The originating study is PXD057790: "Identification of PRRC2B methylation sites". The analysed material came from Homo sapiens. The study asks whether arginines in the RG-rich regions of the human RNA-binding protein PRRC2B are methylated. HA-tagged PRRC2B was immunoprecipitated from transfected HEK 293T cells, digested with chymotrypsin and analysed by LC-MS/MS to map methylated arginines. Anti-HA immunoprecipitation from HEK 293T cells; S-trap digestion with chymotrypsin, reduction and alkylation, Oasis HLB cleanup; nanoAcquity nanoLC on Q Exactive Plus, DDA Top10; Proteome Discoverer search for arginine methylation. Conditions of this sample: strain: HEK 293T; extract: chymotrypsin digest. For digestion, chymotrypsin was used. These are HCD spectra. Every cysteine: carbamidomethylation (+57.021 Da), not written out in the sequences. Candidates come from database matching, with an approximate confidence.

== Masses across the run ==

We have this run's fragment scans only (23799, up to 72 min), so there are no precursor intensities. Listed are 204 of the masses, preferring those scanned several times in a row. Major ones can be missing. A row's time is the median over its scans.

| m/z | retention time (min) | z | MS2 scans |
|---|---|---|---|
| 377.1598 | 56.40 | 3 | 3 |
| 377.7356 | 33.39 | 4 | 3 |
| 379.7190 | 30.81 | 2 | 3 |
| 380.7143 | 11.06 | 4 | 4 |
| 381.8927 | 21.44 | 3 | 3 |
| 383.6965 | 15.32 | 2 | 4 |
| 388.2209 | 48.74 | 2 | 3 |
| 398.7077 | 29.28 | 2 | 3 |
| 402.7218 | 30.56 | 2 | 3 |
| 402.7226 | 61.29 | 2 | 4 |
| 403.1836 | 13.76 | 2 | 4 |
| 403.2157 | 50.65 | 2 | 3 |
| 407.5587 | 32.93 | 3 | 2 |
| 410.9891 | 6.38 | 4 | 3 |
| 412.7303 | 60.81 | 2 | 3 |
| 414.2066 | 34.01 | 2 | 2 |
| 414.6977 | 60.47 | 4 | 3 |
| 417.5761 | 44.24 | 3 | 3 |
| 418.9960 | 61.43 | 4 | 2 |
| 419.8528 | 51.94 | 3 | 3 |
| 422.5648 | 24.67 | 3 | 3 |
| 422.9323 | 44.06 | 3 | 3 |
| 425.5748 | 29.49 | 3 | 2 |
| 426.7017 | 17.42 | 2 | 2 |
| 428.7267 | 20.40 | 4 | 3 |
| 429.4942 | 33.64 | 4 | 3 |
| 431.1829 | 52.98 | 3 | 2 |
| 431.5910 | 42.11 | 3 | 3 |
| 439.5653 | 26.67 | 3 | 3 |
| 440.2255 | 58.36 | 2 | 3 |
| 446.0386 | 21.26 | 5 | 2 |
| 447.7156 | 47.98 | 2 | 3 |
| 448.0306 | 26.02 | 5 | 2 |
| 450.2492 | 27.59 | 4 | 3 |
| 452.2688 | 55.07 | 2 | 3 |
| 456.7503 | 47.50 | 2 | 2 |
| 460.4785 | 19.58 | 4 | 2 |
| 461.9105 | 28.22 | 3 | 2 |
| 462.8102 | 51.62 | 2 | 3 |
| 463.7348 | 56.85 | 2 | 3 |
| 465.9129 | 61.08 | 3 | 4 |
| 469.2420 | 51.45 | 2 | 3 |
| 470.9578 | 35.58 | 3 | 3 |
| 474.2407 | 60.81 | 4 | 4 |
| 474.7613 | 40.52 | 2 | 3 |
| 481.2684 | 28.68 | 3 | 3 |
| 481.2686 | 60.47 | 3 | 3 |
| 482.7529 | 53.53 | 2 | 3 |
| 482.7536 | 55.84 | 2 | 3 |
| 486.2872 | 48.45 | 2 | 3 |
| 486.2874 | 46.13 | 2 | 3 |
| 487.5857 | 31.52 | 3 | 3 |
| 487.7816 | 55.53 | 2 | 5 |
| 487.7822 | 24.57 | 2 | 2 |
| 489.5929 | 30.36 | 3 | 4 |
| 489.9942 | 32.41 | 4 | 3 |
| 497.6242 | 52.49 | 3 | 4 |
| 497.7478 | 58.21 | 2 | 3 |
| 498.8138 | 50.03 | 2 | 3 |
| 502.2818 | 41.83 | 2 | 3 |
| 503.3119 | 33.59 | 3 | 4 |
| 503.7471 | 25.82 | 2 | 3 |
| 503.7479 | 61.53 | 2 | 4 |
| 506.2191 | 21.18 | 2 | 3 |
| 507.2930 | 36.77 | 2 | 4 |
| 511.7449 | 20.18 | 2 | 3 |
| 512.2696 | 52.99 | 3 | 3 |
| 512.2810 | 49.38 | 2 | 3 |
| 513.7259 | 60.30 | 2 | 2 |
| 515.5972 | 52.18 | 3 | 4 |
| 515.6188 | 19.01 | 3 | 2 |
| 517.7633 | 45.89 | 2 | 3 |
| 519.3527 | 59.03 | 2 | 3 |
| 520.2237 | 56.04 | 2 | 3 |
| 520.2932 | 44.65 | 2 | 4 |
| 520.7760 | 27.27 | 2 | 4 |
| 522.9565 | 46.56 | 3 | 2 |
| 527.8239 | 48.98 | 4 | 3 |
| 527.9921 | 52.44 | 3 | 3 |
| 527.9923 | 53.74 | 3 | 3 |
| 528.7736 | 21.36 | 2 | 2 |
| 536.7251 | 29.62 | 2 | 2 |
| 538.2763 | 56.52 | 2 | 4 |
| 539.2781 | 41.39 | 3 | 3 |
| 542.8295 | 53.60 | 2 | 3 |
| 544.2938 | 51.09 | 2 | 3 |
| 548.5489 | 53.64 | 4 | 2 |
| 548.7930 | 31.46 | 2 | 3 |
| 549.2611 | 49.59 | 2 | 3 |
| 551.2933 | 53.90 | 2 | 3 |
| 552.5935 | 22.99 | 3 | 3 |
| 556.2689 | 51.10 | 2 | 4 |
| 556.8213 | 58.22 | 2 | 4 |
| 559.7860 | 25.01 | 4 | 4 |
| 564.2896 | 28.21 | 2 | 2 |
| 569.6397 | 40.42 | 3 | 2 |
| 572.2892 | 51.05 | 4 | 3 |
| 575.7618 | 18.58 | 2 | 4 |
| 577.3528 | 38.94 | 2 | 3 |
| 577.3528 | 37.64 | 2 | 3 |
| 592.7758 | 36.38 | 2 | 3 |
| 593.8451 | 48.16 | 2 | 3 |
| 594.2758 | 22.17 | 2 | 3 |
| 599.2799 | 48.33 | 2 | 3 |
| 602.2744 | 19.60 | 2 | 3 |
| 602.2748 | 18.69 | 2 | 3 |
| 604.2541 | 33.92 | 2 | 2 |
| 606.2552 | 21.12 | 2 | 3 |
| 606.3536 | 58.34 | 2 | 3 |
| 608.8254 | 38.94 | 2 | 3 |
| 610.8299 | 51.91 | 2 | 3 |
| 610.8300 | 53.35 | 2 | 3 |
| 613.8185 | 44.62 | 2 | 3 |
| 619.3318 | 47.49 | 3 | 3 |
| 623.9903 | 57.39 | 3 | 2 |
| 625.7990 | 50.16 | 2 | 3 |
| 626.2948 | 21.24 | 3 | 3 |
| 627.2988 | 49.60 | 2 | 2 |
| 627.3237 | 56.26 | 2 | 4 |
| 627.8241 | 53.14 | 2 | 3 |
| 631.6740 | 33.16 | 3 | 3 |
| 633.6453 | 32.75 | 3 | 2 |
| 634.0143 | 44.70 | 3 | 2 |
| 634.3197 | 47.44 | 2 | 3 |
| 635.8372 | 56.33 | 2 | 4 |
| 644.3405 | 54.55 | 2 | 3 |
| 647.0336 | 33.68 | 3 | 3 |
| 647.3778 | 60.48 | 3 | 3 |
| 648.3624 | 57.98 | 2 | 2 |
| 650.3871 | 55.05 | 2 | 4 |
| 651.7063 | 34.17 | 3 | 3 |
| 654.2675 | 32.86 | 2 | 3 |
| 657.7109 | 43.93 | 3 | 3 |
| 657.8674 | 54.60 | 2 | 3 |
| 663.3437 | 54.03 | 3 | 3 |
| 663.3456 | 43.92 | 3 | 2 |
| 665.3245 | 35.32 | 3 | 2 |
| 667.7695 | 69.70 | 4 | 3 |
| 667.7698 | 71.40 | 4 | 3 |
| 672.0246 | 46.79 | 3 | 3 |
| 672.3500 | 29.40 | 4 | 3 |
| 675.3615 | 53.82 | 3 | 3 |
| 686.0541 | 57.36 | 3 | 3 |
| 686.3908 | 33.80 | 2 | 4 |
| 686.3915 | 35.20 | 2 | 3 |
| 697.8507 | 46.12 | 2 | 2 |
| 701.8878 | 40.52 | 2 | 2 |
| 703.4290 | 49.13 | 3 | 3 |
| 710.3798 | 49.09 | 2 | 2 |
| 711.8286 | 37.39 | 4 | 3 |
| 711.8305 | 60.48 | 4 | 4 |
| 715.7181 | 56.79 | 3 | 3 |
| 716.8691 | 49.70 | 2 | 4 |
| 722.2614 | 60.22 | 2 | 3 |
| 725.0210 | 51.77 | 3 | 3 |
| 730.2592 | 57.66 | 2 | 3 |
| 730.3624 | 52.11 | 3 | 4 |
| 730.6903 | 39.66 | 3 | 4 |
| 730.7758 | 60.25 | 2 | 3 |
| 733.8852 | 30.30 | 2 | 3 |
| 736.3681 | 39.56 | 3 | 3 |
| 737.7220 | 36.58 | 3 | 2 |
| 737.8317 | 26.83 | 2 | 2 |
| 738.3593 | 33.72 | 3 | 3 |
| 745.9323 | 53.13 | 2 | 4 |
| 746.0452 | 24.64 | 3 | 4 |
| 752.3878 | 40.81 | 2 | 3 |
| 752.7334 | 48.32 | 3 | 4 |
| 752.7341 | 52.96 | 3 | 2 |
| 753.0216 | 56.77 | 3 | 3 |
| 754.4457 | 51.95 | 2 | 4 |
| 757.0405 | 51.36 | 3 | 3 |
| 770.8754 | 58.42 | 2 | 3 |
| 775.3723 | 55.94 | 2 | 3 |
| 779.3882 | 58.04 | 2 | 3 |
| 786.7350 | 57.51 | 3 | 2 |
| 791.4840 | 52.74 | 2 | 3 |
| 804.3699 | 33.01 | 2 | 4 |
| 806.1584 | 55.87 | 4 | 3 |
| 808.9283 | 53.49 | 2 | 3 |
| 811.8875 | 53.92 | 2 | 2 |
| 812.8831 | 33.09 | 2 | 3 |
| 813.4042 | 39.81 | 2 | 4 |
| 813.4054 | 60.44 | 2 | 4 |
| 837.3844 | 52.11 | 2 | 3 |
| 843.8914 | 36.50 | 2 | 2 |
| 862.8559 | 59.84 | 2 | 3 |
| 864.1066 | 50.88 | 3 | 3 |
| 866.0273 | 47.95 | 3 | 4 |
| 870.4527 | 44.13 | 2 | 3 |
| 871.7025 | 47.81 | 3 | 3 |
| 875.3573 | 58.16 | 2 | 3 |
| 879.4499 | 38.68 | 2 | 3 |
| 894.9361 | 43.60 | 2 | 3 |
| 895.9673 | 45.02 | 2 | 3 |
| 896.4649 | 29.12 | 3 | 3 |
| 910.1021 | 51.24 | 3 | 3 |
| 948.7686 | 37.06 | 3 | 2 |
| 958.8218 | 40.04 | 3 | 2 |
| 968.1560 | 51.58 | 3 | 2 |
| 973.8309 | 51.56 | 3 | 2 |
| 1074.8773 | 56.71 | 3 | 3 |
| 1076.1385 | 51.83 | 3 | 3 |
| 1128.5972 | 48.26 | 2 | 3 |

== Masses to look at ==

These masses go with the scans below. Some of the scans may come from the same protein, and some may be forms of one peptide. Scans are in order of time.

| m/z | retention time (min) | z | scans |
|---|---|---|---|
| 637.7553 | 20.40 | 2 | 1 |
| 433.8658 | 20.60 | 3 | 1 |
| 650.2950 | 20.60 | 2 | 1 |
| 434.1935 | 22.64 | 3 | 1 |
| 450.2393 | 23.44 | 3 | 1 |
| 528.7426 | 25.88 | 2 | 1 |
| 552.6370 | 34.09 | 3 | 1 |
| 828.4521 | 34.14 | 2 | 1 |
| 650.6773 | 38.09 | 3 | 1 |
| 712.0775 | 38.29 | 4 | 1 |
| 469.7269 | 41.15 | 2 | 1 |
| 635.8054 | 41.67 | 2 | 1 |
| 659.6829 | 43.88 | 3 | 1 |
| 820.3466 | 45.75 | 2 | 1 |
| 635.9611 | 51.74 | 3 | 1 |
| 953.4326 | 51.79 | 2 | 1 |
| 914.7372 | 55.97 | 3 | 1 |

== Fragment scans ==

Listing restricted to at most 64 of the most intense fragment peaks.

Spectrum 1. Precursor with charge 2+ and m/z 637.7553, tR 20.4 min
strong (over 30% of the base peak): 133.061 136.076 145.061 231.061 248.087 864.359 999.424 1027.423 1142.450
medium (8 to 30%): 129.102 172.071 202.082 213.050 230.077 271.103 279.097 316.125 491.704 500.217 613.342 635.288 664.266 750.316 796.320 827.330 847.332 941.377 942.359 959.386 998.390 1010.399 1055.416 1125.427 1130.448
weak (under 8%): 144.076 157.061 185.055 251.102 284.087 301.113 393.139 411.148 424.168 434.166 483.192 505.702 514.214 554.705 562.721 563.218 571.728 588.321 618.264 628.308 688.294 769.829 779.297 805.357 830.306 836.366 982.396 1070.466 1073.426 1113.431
Fragment assignments: 133.061 y1, 136.076 immonium Y, 144.076 int(GN-CO), 145.061 b2, 172.071 int(GN), 202.082 b3, 230.077 y2-H2O, 231.061 y2-NH3, 248.087 y2, 251.102 int(YD-CO), 279.097 int(YD), 316.125 b4, 393.139 y3-H2O, 411.148 y3, 424.168 b8-NH3 2+, 505.702 b9-NH3 2+, 514.214 b9 2+, 562.721 b10-H2O 2+, 563.218 b10-NH3 2+, 571.728 b10 2+, 618.264 b6-NH3, 635.288 b6, 750.316 b7, 779.297 y6-NH3, 796.320 y6, 836.366 a8, 847.332 b8-NH3, 864.359 b8, 941.377 y7-H2O, 942.359 y7-NH3, 959.386 y7, 999.424 a9, 1010.399 b9-NH3, 1027.423 b9, 1055.416 y8-H2O, 1073.426 y8, 1113.431 y9-NH3, 1125.427 b10-NH3, 1130.448 y9, 1142.450 b10
Proposed peptide: SGGNYRDNYDN
Confidence: 99%
Runners-up: -

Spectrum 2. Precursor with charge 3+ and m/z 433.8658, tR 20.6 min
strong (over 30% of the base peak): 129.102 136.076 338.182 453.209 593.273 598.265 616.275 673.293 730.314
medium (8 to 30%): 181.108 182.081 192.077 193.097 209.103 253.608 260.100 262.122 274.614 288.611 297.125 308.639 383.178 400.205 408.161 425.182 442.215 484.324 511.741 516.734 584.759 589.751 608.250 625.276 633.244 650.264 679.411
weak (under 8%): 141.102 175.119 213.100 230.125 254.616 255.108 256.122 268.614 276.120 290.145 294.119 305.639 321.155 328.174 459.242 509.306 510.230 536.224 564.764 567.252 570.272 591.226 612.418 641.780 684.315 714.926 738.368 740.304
Fragment assignments: 136.076 immonium Y, 182.081 y1, 213.100 b4-NH3 2+, 305.639 b6-NH3 2+, 308.639 y4 2+, 321.155 y2-NH3, 328.174 b3, 338.182 y2, 442.215 b4, 453.209 y3, 564.764 y9 2+, 570.272 b5, 584.759 y10-NH3 2+, 593.273 y10 2+, 598.265 y4-H2O, 616.275 y4, 673.293 y5, 684.315 b7, 730.314 y6
Proposed peptide: NGRNQGGYDRY
Confidence: 99%
Runners-up: -

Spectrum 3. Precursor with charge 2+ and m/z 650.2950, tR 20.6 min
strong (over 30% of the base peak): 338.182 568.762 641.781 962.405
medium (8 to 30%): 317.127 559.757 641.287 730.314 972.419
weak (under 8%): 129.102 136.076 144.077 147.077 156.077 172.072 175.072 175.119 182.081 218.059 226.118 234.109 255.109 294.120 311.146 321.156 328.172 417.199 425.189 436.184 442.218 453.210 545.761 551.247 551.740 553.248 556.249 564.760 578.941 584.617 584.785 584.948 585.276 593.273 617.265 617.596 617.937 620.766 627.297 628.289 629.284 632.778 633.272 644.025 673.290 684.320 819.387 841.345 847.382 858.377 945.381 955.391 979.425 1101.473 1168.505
The same neutral mass as scan 2, in a different charge state and at about the same time. The peaks in common include scan 2's b7, y1, y2, y3, y5, y6, y9 2+ and y10 2+.
Fragment assignments: 136.076 immonium Y, 144.077 a2, 172.072 b2, 182.081 y1, 311.146 b3-NH3, 321.156 y2-NH3, 328.172 b3, 338.182 y2, 425.189 b4-NH3, 436.184 y3-NH3, 442.218 b4, 453.210 y3, 551.247 b10-NH3 2+, 553.248 b5-NH3, 556.249 y9-NH3 2+, 559.757 b10 2+, 564.760 y9 2+, 593.273 y10 2+, 627.297 b6, 641.287 precursor-H2O 2+, 641.781 precursor-NH3 2+, 673.290 y5, 684.320 b7, 730.314 y6, 819.387 a8, 841.345 y7-NH3, 847.382 b8, 858.377 y7, 945.381 b9-NH3, 955.391 y8-NH3, 962.405 b9, 972.419 y8, 1101.473 b10-NH3, 1168.505 y10-NH3
Proposed peptide: NGRNQGGYDRY
Confidence: 99%
Runners-up: -

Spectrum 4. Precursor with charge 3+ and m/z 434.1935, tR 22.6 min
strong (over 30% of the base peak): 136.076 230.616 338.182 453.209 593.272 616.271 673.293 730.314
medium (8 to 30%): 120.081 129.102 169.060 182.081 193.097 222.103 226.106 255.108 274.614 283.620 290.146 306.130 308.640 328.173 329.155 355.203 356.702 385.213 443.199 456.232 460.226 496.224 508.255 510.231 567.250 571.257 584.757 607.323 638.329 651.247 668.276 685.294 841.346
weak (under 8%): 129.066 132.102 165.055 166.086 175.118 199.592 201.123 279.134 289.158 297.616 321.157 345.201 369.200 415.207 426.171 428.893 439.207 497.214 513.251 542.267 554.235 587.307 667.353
Compared with scan 2, this peptide measures about 0.98 Da heavier. Shared peaks include that scan's y1, y2, y3, y4, y4 2+, y5, y6 and y10 2+. Moved by the same mass: that scan's b3 to 329.155, b4 to 443.199, b5 to 571.257, b7 to 685.294.
Fragment assignments: 136.076 immonium Y, 182.081 y1, 222.103 b4 2+, 306.130 b6-NH3 2+, 308.640 y4 2+, 321.157 y2-NH3, 328.173 int(GRN), 329.155 b3, 338.182 y2, 415.207 a4, 426.171 b4-NH3, 443.199 b4, 453.209 y3, 456.232 int(GRNQ), 554.235 b5-NH3, 571.257 b5, 584.757 y10-NH3 2+, 593.272 y10 2+, 616.271 y4, 668.276 b7-NH3, 673.293 y5, 685.294 b7, 730.314 y6, 841.346 y7-NH3
Proposed peptide: N(+0.98)GRNQGGYDRY
Confidence: 98%
Runners-up: -

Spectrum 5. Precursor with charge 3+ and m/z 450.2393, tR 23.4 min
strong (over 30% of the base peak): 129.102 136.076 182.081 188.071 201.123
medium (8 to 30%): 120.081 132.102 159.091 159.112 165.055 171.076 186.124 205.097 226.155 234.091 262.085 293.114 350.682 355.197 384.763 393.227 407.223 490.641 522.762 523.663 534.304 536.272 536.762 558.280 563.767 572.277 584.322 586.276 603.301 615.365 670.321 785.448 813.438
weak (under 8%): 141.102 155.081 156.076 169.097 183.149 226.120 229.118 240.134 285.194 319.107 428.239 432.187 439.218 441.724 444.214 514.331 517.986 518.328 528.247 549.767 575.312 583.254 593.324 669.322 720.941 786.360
Fragment assignments: 136.076 immonium Y, 182.081 y1, 293.114 y2-H2O, 319.107 int(CTG), 350.682 b6 2+, 355.197 int(PKE), 407.223 b7 2+, 439.218 y3, 536.272 y4, 575.312 b10-H2O 2+, 584.322 b10 2+, 586.276 b5-NH3, 603.301 b5, 785.448 a7, 813.438 b7
Proposed peptide: KRCTGPLPKEY
Confidence: 99%
Runners-up: -

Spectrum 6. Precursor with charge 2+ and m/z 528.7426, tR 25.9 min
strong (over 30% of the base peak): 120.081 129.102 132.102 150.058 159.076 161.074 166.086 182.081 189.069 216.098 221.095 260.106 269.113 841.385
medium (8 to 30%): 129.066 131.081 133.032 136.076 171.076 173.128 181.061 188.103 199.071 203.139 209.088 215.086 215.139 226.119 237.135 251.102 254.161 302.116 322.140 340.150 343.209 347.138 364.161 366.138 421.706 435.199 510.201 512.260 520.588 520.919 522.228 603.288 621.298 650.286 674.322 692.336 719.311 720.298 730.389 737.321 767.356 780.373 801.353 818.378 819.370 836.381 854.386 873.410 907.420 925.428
Fragment assignments: 150.058 y1, 188.103 a2, 199.071 b2-NH3, 216.098 b2, 221.095 y2, 364.161 int(PEH), 435.199 int(PEHA), 522.228 int(PEHAS), 621.298 int(PEHASV), 650.286 b6, 719.311 b7-H2O, 720.298 b7-NH3, 737.321 b7, 818.378 b8-H2O, 819.370 b8-NH3, 836.381 b8, 841.385 y8, 907.420 b9
Proposed peptide: TNPEHASVAM
Confidence: 99%
Runners-up: -

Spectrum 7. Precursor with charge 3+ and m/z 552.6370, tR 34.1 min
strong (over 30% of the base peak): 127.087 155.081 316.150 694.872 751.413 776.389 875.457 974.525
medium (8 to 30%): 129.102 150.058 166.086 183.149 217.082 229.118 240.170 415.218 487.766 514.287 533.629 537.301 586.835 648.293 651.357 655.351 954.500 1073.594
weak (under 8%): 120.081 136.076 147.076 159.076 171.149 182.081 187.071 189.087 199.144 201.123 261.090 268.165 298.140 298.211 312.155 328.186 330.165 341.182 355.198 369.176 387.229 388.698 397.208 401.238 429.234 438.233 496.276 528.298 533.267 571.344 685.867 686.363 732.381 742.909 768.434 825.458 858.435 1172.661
Fragment assignments: 127.087 a2, 147.076 y1, 155.081 b2, 171.149 int(VV-CO), 189.087 int(SE-CO), 199.144 int(VV), 201.123 int(IS), 217.082 int(SE), 229.118 int(EV), 240.170 a3, 268.165 b3, 298.140 int(SEV-H2O), 298.211 int(VVV), 312.155 int(ISE-H2O), 316.150 int(SEV), 328.186 int(EVV), 330.165 int(ISE), 355.198 b4, 388.698 y6 2+, 415.218 int(SEVV), 429.234 int(ISEV), 438.233 y7 2+, 487.766 y8 2+, 528.298 y9-H2O 2+, 533.267 y4, 533.629 y14 3+, 537.301 y9 2+, 586.835 y10 2+, 648.293 y5, 651.357 y11 2+, 685.867 y12-H2O 2+, 686.363 y12-NH3 2+, 694.872 y12 2+, 751.413 y13 2+, 776.389 y6, 858.435 y7-NH3, 875.457 y7, 974.525 y8, 1073.594 y9, 1172.661 y10
Proposed peptide: GPISEVVVVKDRETQ
Confidence: 99%
Runners-up: -

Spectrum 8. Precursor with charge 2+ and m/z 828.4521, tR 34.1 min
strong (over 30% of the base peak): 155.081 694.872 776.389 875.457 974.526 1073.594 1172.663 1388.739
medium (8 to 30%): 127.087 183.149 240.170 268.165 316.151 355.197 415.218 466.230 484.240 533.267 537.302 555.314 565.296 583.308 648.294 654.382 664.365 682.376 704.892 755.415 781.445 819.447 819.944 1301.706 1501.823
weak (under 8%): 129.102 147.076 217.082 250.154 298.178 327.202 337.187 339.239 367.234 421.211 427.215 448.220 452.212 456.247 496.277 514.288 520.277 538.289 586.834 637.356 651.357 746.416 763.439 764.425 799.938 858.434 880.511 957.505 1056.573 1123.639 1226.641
Same neutral mass as scan 7, at another charge and at about the same time. Recurring here: scan 7's y7, y8, y9, y9 2+, y10, y10 2+, y11 2+ and y12 2+.
Fragment assignments: 127.087 a2, 147.076 y1, 155.081 b2, 217.082 int(SE), 240.170 a3, 250.154 b3-H2O, 268.165 b3, 298.178 int(PIS), 316.151 int(SEV), 327.202 a4, 337.187 b4-H2O, 355.197 b4, 415.218 int(SEVV), 427.215 int(PISE), 456.247 a5, 466.230 b5-H2O, 484.240 b5, 533.267 y4, 537.302 y9 2+, 555.314 a6, 565.296 b6-H2O, 583.308 b6, 586.834 y10 2+, 648.294 y5, 651.357 y11 2+, 654.382 a7, 664.365 b7-H2O, 682.376 b7, 694.872 y12 2+, 704.892 b13 2+, 746.416 b14-H2O 2+, 755.415 b14 2+, 763.439 b8-H2O, 776.389 y6, 781.445 b8, 799.938 y14 2+, 819.447 precursor-H2O 2+, 819.944 precursor-NH3 2+, 858.434 y7-NH3, 875.457 y7, 880.511 b9, 957.505 y8-NH3, 974.526 y8, 1056.573 y9-NH3, 1073.594 y9, 1123.639 b11, 1172.663 y10, 1301.706 y11, 1388.739 y12, 1501.823 y13
Proposed peptide: GPISEVVVVKDRETQ
Confidence: 99%
Runners-up: -

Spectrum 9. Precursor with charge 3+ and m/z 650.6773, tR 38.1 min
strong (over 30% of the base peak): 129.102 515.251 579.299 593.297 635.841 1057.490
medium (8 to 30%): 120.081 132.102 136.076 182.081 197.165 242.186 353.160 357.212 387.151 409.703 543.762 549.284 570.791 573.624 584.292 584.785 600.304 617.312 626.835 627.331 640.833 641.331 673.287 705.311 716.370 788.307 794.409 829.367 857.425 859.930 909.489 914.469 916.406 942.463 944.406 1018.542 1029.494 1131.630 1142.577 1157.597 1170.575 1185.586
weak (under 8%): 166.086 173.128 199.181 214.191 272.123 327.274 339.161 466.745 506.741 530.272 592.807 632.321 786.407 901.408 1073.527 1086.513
Fragment assignments: 132.102 y1, 353.160 b6 2+, 409.703 b7 2+, 617.312 y6, 705.311 b6, 859.930 b16 2+, 909.489 y17 2+, 1018.542 y10, 1131.630 y11
Proposed peptide: MPQNPHIIATKTPSSDVL picked at isotope +1
Confidence: 90%
Runners-up: -

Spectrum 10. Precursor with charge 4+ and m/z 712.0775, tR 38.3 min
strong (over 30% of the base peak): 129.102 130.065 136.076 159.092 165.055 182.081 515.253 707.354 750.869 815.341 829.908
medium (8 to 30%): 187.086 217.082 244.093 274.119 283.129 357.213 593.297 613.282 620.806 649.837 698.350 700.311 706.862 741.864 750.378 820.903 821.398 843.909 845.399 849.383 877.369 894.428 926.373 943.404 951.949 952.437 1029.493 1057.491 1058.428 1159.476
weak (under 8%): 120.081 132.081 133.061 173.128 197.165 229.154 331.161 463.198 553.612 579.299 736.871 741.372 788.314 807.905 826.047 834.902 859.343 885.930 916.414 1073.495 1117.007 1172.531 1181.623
Fragment assignments: 136.076 immonium Y, 331.161 int(DSK), 357.213 b3, 515.253 b9 2+, 593.297 b11 2+, 613.282 b6-NH3, 649.837 b12 2+, 698.350 b13-H2O 2+, 700.311 y6, 707.354 b13 2+, 741.864 b14-H2O 2+, 750.869 b14 2+, 826.047 b23 3+, 1029.493 b9, 1073.495 b20 2+
Proposed peptide: KIDGSEQRDGVLDSVTDQDSKDSTYS
Confidence: 90%
Runners-up: -

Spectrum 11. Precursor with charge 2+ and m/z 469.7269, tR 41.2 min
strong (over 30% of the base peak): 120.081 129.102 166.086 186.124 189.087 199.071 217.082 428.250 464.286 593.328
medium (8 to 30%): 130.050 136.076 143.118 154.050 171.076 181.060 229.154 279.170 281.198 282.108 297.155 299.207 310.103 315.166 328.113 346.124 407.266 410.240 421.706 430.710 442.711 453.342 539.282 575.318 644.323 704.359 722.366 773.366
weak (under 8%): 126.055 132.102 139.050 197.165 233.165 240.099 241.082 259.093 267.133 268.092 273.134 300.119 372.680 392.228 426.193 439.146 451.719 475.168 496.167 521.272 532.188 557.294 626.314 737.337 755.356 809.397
Fragment assignments: 120.081 immonium F, 130.050 b1, 166.086 y1, 186.124 int(GK), 189.087 a2, 199.071 b2-H2O, 217.082 b2, 241.082 int(EE-H2O), 259.093 int(EE), 279.170 y2, 297.155 int(EGK-H2O), 299.207 int(GKL), 315.166 int(EGK), 328.113 b3-H2O, 346.124 b3, 407.266 y3, 428.250 int(EGKL), 464.286 y4, 475.168 b4, 532.188 b5, 575.318 y5-H2O, 593.328 y5, 704.359 y6-H2O, 722.366 y6, 755.356 b7-H2O, 773.366 b7, 809.397 y7
Proposed peptide: (+42.01)-SSEEGKLF
Confidence: 99%
Runners-up: -

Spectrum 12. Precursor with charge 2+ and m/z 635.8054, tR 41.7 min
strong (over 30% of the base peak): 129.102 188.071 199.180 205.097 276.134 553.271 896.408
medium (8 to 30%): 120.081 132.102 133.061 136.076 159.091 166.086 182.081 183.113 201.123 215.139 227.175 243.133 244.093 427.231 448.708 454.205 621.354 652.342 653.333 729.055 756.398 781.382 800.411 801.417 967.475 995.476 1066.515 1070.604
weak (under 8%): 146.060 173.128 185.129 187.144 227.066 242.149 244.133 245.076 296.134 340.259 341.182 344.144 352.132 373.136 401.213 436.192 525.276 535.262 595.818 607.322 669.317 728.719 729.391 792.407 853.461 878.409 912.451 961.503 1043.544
Fragment assignments: 159.091 immonium W, 205.097 y1, 276.134 y2, 296.134 b3, 344.144 int(VED), 436.192 b5-H2O, 448.708 b9 2+, 454.205 b5, 525.276 a6, 535.262 b6-H2O, 553.271 b6, 652.342 b7, 781.382 b8, 896.408 b9, 995.476 b10, 1066.515 b11
Proposed peptide: TGHSAVVEDVAW
Confidence: 99%
Runners-up: -

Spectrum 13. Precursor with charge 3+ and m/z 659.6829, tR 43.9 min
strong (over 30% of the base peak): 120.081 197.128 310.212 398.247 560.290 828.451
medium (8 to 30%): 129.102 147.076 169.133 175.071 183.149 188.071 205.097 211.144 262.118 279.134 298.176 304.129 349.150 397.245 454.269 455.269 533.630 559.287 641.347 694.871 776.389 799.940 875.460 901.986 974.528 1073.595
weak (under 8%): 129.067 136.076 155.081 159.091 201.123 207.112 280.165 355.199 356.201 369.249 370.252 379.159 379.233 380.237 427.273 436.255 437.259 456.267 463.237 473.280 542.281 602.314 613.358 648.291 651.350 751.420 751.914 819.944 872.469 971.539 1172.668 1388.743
Relative to scan 8, the neutral mass is about 321.14 Da heavier. Recurring here: that scan's y7, y8, y9, y10, y11 2+, y12, y12 2+ and y14 2+.
Fragment assignments: 120.081 immonium F, 129.067 y1-H2O, 147.076 y1, 175.071 b2, 280.165 int(PIS-H2O), 298.176 int(PIS), 304.129 b3-H2O, 355.199 int(GPIS), 379.159 b4, 648.291 y5, 651.350 y11 2+, 694.871 y12 2+, 751.420 y13 2+, 776.389 y6, 799.940 y14 2+, 819.944 y15-NH3 2+, 828.451 y15 2+, 875.460 y7, 901.986 y16 2+, 974.528 y8, 1073.595 y9, 1172.668 y10, 1388.743 y12
Proposed peptide: SSFGPISEVVVVKDRETQ
Confidence: 99%
Runners-up: -

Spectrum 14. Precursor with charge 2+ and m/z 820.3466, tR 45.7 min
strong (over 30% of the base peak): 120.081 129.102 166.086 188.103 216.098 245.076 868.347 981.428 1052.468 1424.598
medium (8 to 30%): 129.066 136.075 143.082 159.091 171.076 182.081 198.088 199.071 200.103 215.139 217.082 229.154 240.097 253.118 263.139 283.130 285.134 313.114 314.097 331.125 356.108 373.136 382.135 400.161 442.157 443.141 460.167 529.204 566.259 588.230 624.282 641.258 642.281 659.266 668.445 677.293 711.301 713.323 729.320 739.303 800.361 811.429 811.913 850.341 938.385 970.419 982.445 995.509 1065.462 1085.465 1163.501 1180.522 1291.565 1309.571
Fragment assignments: 120.081 immonium F, 166.086 y1, 188.103 a2, 198.088 b2-H2O, 199.071 b2-NH3, 200.103 int(QA), 216.098 b2, 217.082 int(TD), 245.076 int(DE), 253.118 y2, 285.134 int(HF), 313.114 b3-H2O, 314.097 b3-NH3, 331.125 b3, 373.136 int(DEQ), 382.135 int(EDH), 400.161 int(DHF), 442.157 b4-H2O, 443.141 b4-NH3, 460.167 b4, 529.204 int(EDHF), 588.230 b5, 624.282 y5, 641.258 b6-H2O, 659.266 b6, 739.303 y6, 850.341 y7-H2O, 868.347 y7, 981.428 y8, 1052.468 y9, 1163.501 y10-NH3, 1180.522 y10, 1291.565 y11-H2O, 1309.571 y11, 1424.598 y12
Proposed peptide: NTDEQALEDHFSSF
Confidence: 99%
Runners-up: -

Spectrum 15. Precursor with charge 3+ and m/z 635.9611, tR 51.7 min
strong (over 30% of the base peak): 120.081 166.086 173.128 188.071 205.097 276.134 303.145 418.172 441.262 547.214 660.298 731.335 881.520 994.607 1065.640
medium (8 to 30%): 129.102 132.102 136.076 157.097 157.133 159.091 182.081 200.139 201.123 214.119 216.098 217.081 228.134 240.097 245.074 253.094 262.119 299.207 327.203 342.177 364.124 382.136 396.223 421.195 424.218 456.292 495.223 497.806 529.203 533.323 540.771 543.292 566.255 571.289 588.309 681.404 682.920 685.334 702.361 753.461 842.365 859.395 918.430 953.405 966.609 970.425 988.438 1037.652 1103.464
Fragment assignments: 120.081 immonium F, 129.102 a2, 157.097 b2, 166.086 y1, 200.139 int(LN-CO), 214.119 b3, 216.098 int(NT), 217.081 int(TD), 228.134 int(LN), 253.094 int(DH), 262.119 int(NF), 299.207 a4, 303.145 y2, 327.203 b4, 342.177 int(GGLN), 364.124 int(EDH-H2O), 382.136 int(EDH), 418.172 y3, 421.195 y7-H2O 2+, 424.218 b5-NH3, 495.223 int(LEDH), 529.203 y4-H2O, 547.214 y4, 571.289 b6-NH3, 588.309 b6, 660.298 y5, 685.334 b7-NH3, 702.361 b7, 731.335 y6, 842.365 y7-NH3, 859.395 y7, 918.430 b9, 970.425 y8-H2O, 988.438 y8, 1103.464 y9
Proposed peptide: VGGLNFNTDEQALEDHF
Confidence: 99%
Runners-up: -

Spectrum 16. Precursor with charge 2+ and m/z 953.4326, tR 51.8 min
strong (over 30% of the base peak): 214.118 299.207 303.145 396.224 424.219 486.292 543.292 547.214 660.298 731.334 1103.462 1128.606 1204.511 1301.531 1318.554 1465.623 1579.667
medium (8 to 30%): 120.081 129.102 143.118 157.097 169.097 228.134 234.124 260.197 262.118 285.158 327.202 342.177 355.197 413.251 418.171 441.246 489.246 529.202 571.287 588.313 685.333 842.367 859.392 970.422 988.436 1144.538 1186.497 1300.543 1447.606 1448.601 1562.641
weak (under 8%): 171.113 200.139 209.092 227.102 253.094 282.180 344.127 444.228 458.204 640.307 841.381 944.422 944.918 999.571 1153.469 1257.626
Same neutral mass as scan 15, at another charge and at about the same time. The peaks in common include scan 15's y2, y3, y4, y5, y6, y7, y8 and y9.
Fragment assignments: 120.081 immonium F, 129.102 a2, 143.118 int(GL-CO), 157.097 b2, 171.113 int(GL), 200.139 int(LN-CO), 214.118 b3, 228.134 int(LN), 234.124 int(NF-CO), 253.094 int(DH), 262.118 int(NF), 299.207 a4, 303.145 y2, 327.202 b4, 342.177 int(GGLN), 413.251 a5, 418.171 y3, 424.219 b5-NH3, 441.246 b5, 489.246 int(LNFN), 529.202 y4-H2O, 547.214 y4, 571.287 b6-NH3, 588.313 b6, 660.298 y5, 685.333 b7-NH3, 731.334 y6, 841.381 y7-H2O, 842.367 y7-NH3, 859.392 y7, 944.422 precursor-H2O 2+, 944.918 precursor-NH3 2+, 970.422 y8-H2O, 988.436 y8, 1103.462 y9, 1186.497 y10-H2O, 1204.511 y10, 1300.543 y11-H2O, 1301.531 y11-NH3, 1318.554 y11, 1447.606 y12-H2O, 1448.601 y12-NH3, 1465.623 y12, 1562.641 y13-NH3, 1579.667 y13
Proposed peptide: VGGLNFNTDEQALEDHF
Confidence: 99%
Runners-up: -

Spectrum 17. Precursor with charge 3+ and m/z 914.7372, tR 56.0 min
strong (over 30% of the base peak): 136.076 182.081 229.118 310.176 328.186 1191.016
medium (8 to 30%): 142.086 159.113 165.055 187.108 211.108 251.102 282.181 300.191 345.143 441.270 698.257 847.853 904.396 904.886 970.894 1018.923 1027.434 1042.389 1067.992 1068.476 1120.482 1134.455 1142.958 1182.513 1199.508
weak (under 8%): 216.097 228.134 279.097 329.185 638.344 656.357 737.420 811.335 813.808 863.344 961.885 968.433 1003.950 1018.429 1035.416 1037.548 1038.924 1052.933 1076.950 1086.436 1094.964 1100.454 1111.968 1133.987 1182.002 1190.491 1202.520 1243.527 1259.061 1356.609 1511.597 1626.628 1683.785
Fragment assignments: -
Proposed peptide: no peptide assigned

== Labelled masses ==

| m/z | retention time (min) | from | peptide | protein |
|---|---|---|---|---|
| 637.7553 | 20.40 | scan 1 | SGGNYRDNYDN | RBM3 |
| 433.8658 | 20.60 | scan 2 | NGRNQGGYDRY | RBM3 |
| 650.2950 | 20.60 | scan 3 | NGRNQGGYDRY | RBM3 |
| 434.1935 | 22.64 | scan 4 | N(+0.98)GRNQGGYDRY | RBM3 |
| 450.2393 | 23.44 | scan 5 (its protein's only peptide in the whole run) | KRCTGPLPKEY | SNX9 (rests on one peptide) |
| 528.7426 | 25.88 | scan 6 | TNPEHASVAM | RBM3 |
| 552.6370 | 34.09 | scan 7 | GPISEVVVVKDRETQ | RBM3 |
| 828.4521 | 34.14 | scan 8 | GPISEVVVVKDRETQ | RBM3 |
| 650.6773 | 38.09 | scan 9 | MPQNPHIIATKTPSSDVL picked at isotope +1 | RBBP7 |
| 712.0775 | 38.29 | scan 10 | KIDGSEQRDGVLDSVTDQDSKDSTYS | - |
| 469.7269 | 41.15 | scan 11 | (+42.01)-SSEEGKLF | RBM3 |
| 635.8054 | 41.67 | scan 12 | TGHSAVVEDVAW | RBBP7 |
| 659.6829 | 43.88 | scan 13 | SSFGPISEVVVVKDRETQ | RBM3 |
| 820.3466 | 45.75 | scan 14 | NTDEQALEDHFSSF | RBM3 |
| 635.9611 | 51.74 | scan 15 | VGGLNFNTDEQALEDHF | RBM3 |
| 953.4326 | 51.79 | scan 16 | VGGLNFNTDEQALEDHF | RBM3 |
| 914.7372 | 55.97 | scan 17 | unlabelled | - |

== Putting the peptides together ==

- Scans 1, 2, 3, 4, 6, 7, 8, 11, 13, 14, 15 and 16: 8 peptides of RNA-binding protein 3 (RBM3, P98179). These scans cover residues 2-44, 55-64 and 136-157 of its 157 residues.
- Scans 9 and 12: 2 peptides of Histone-binding protein RBBP7 (RBBP7, Q16576). These scans cover residues 132-149 and 223-234 of its 425 residues.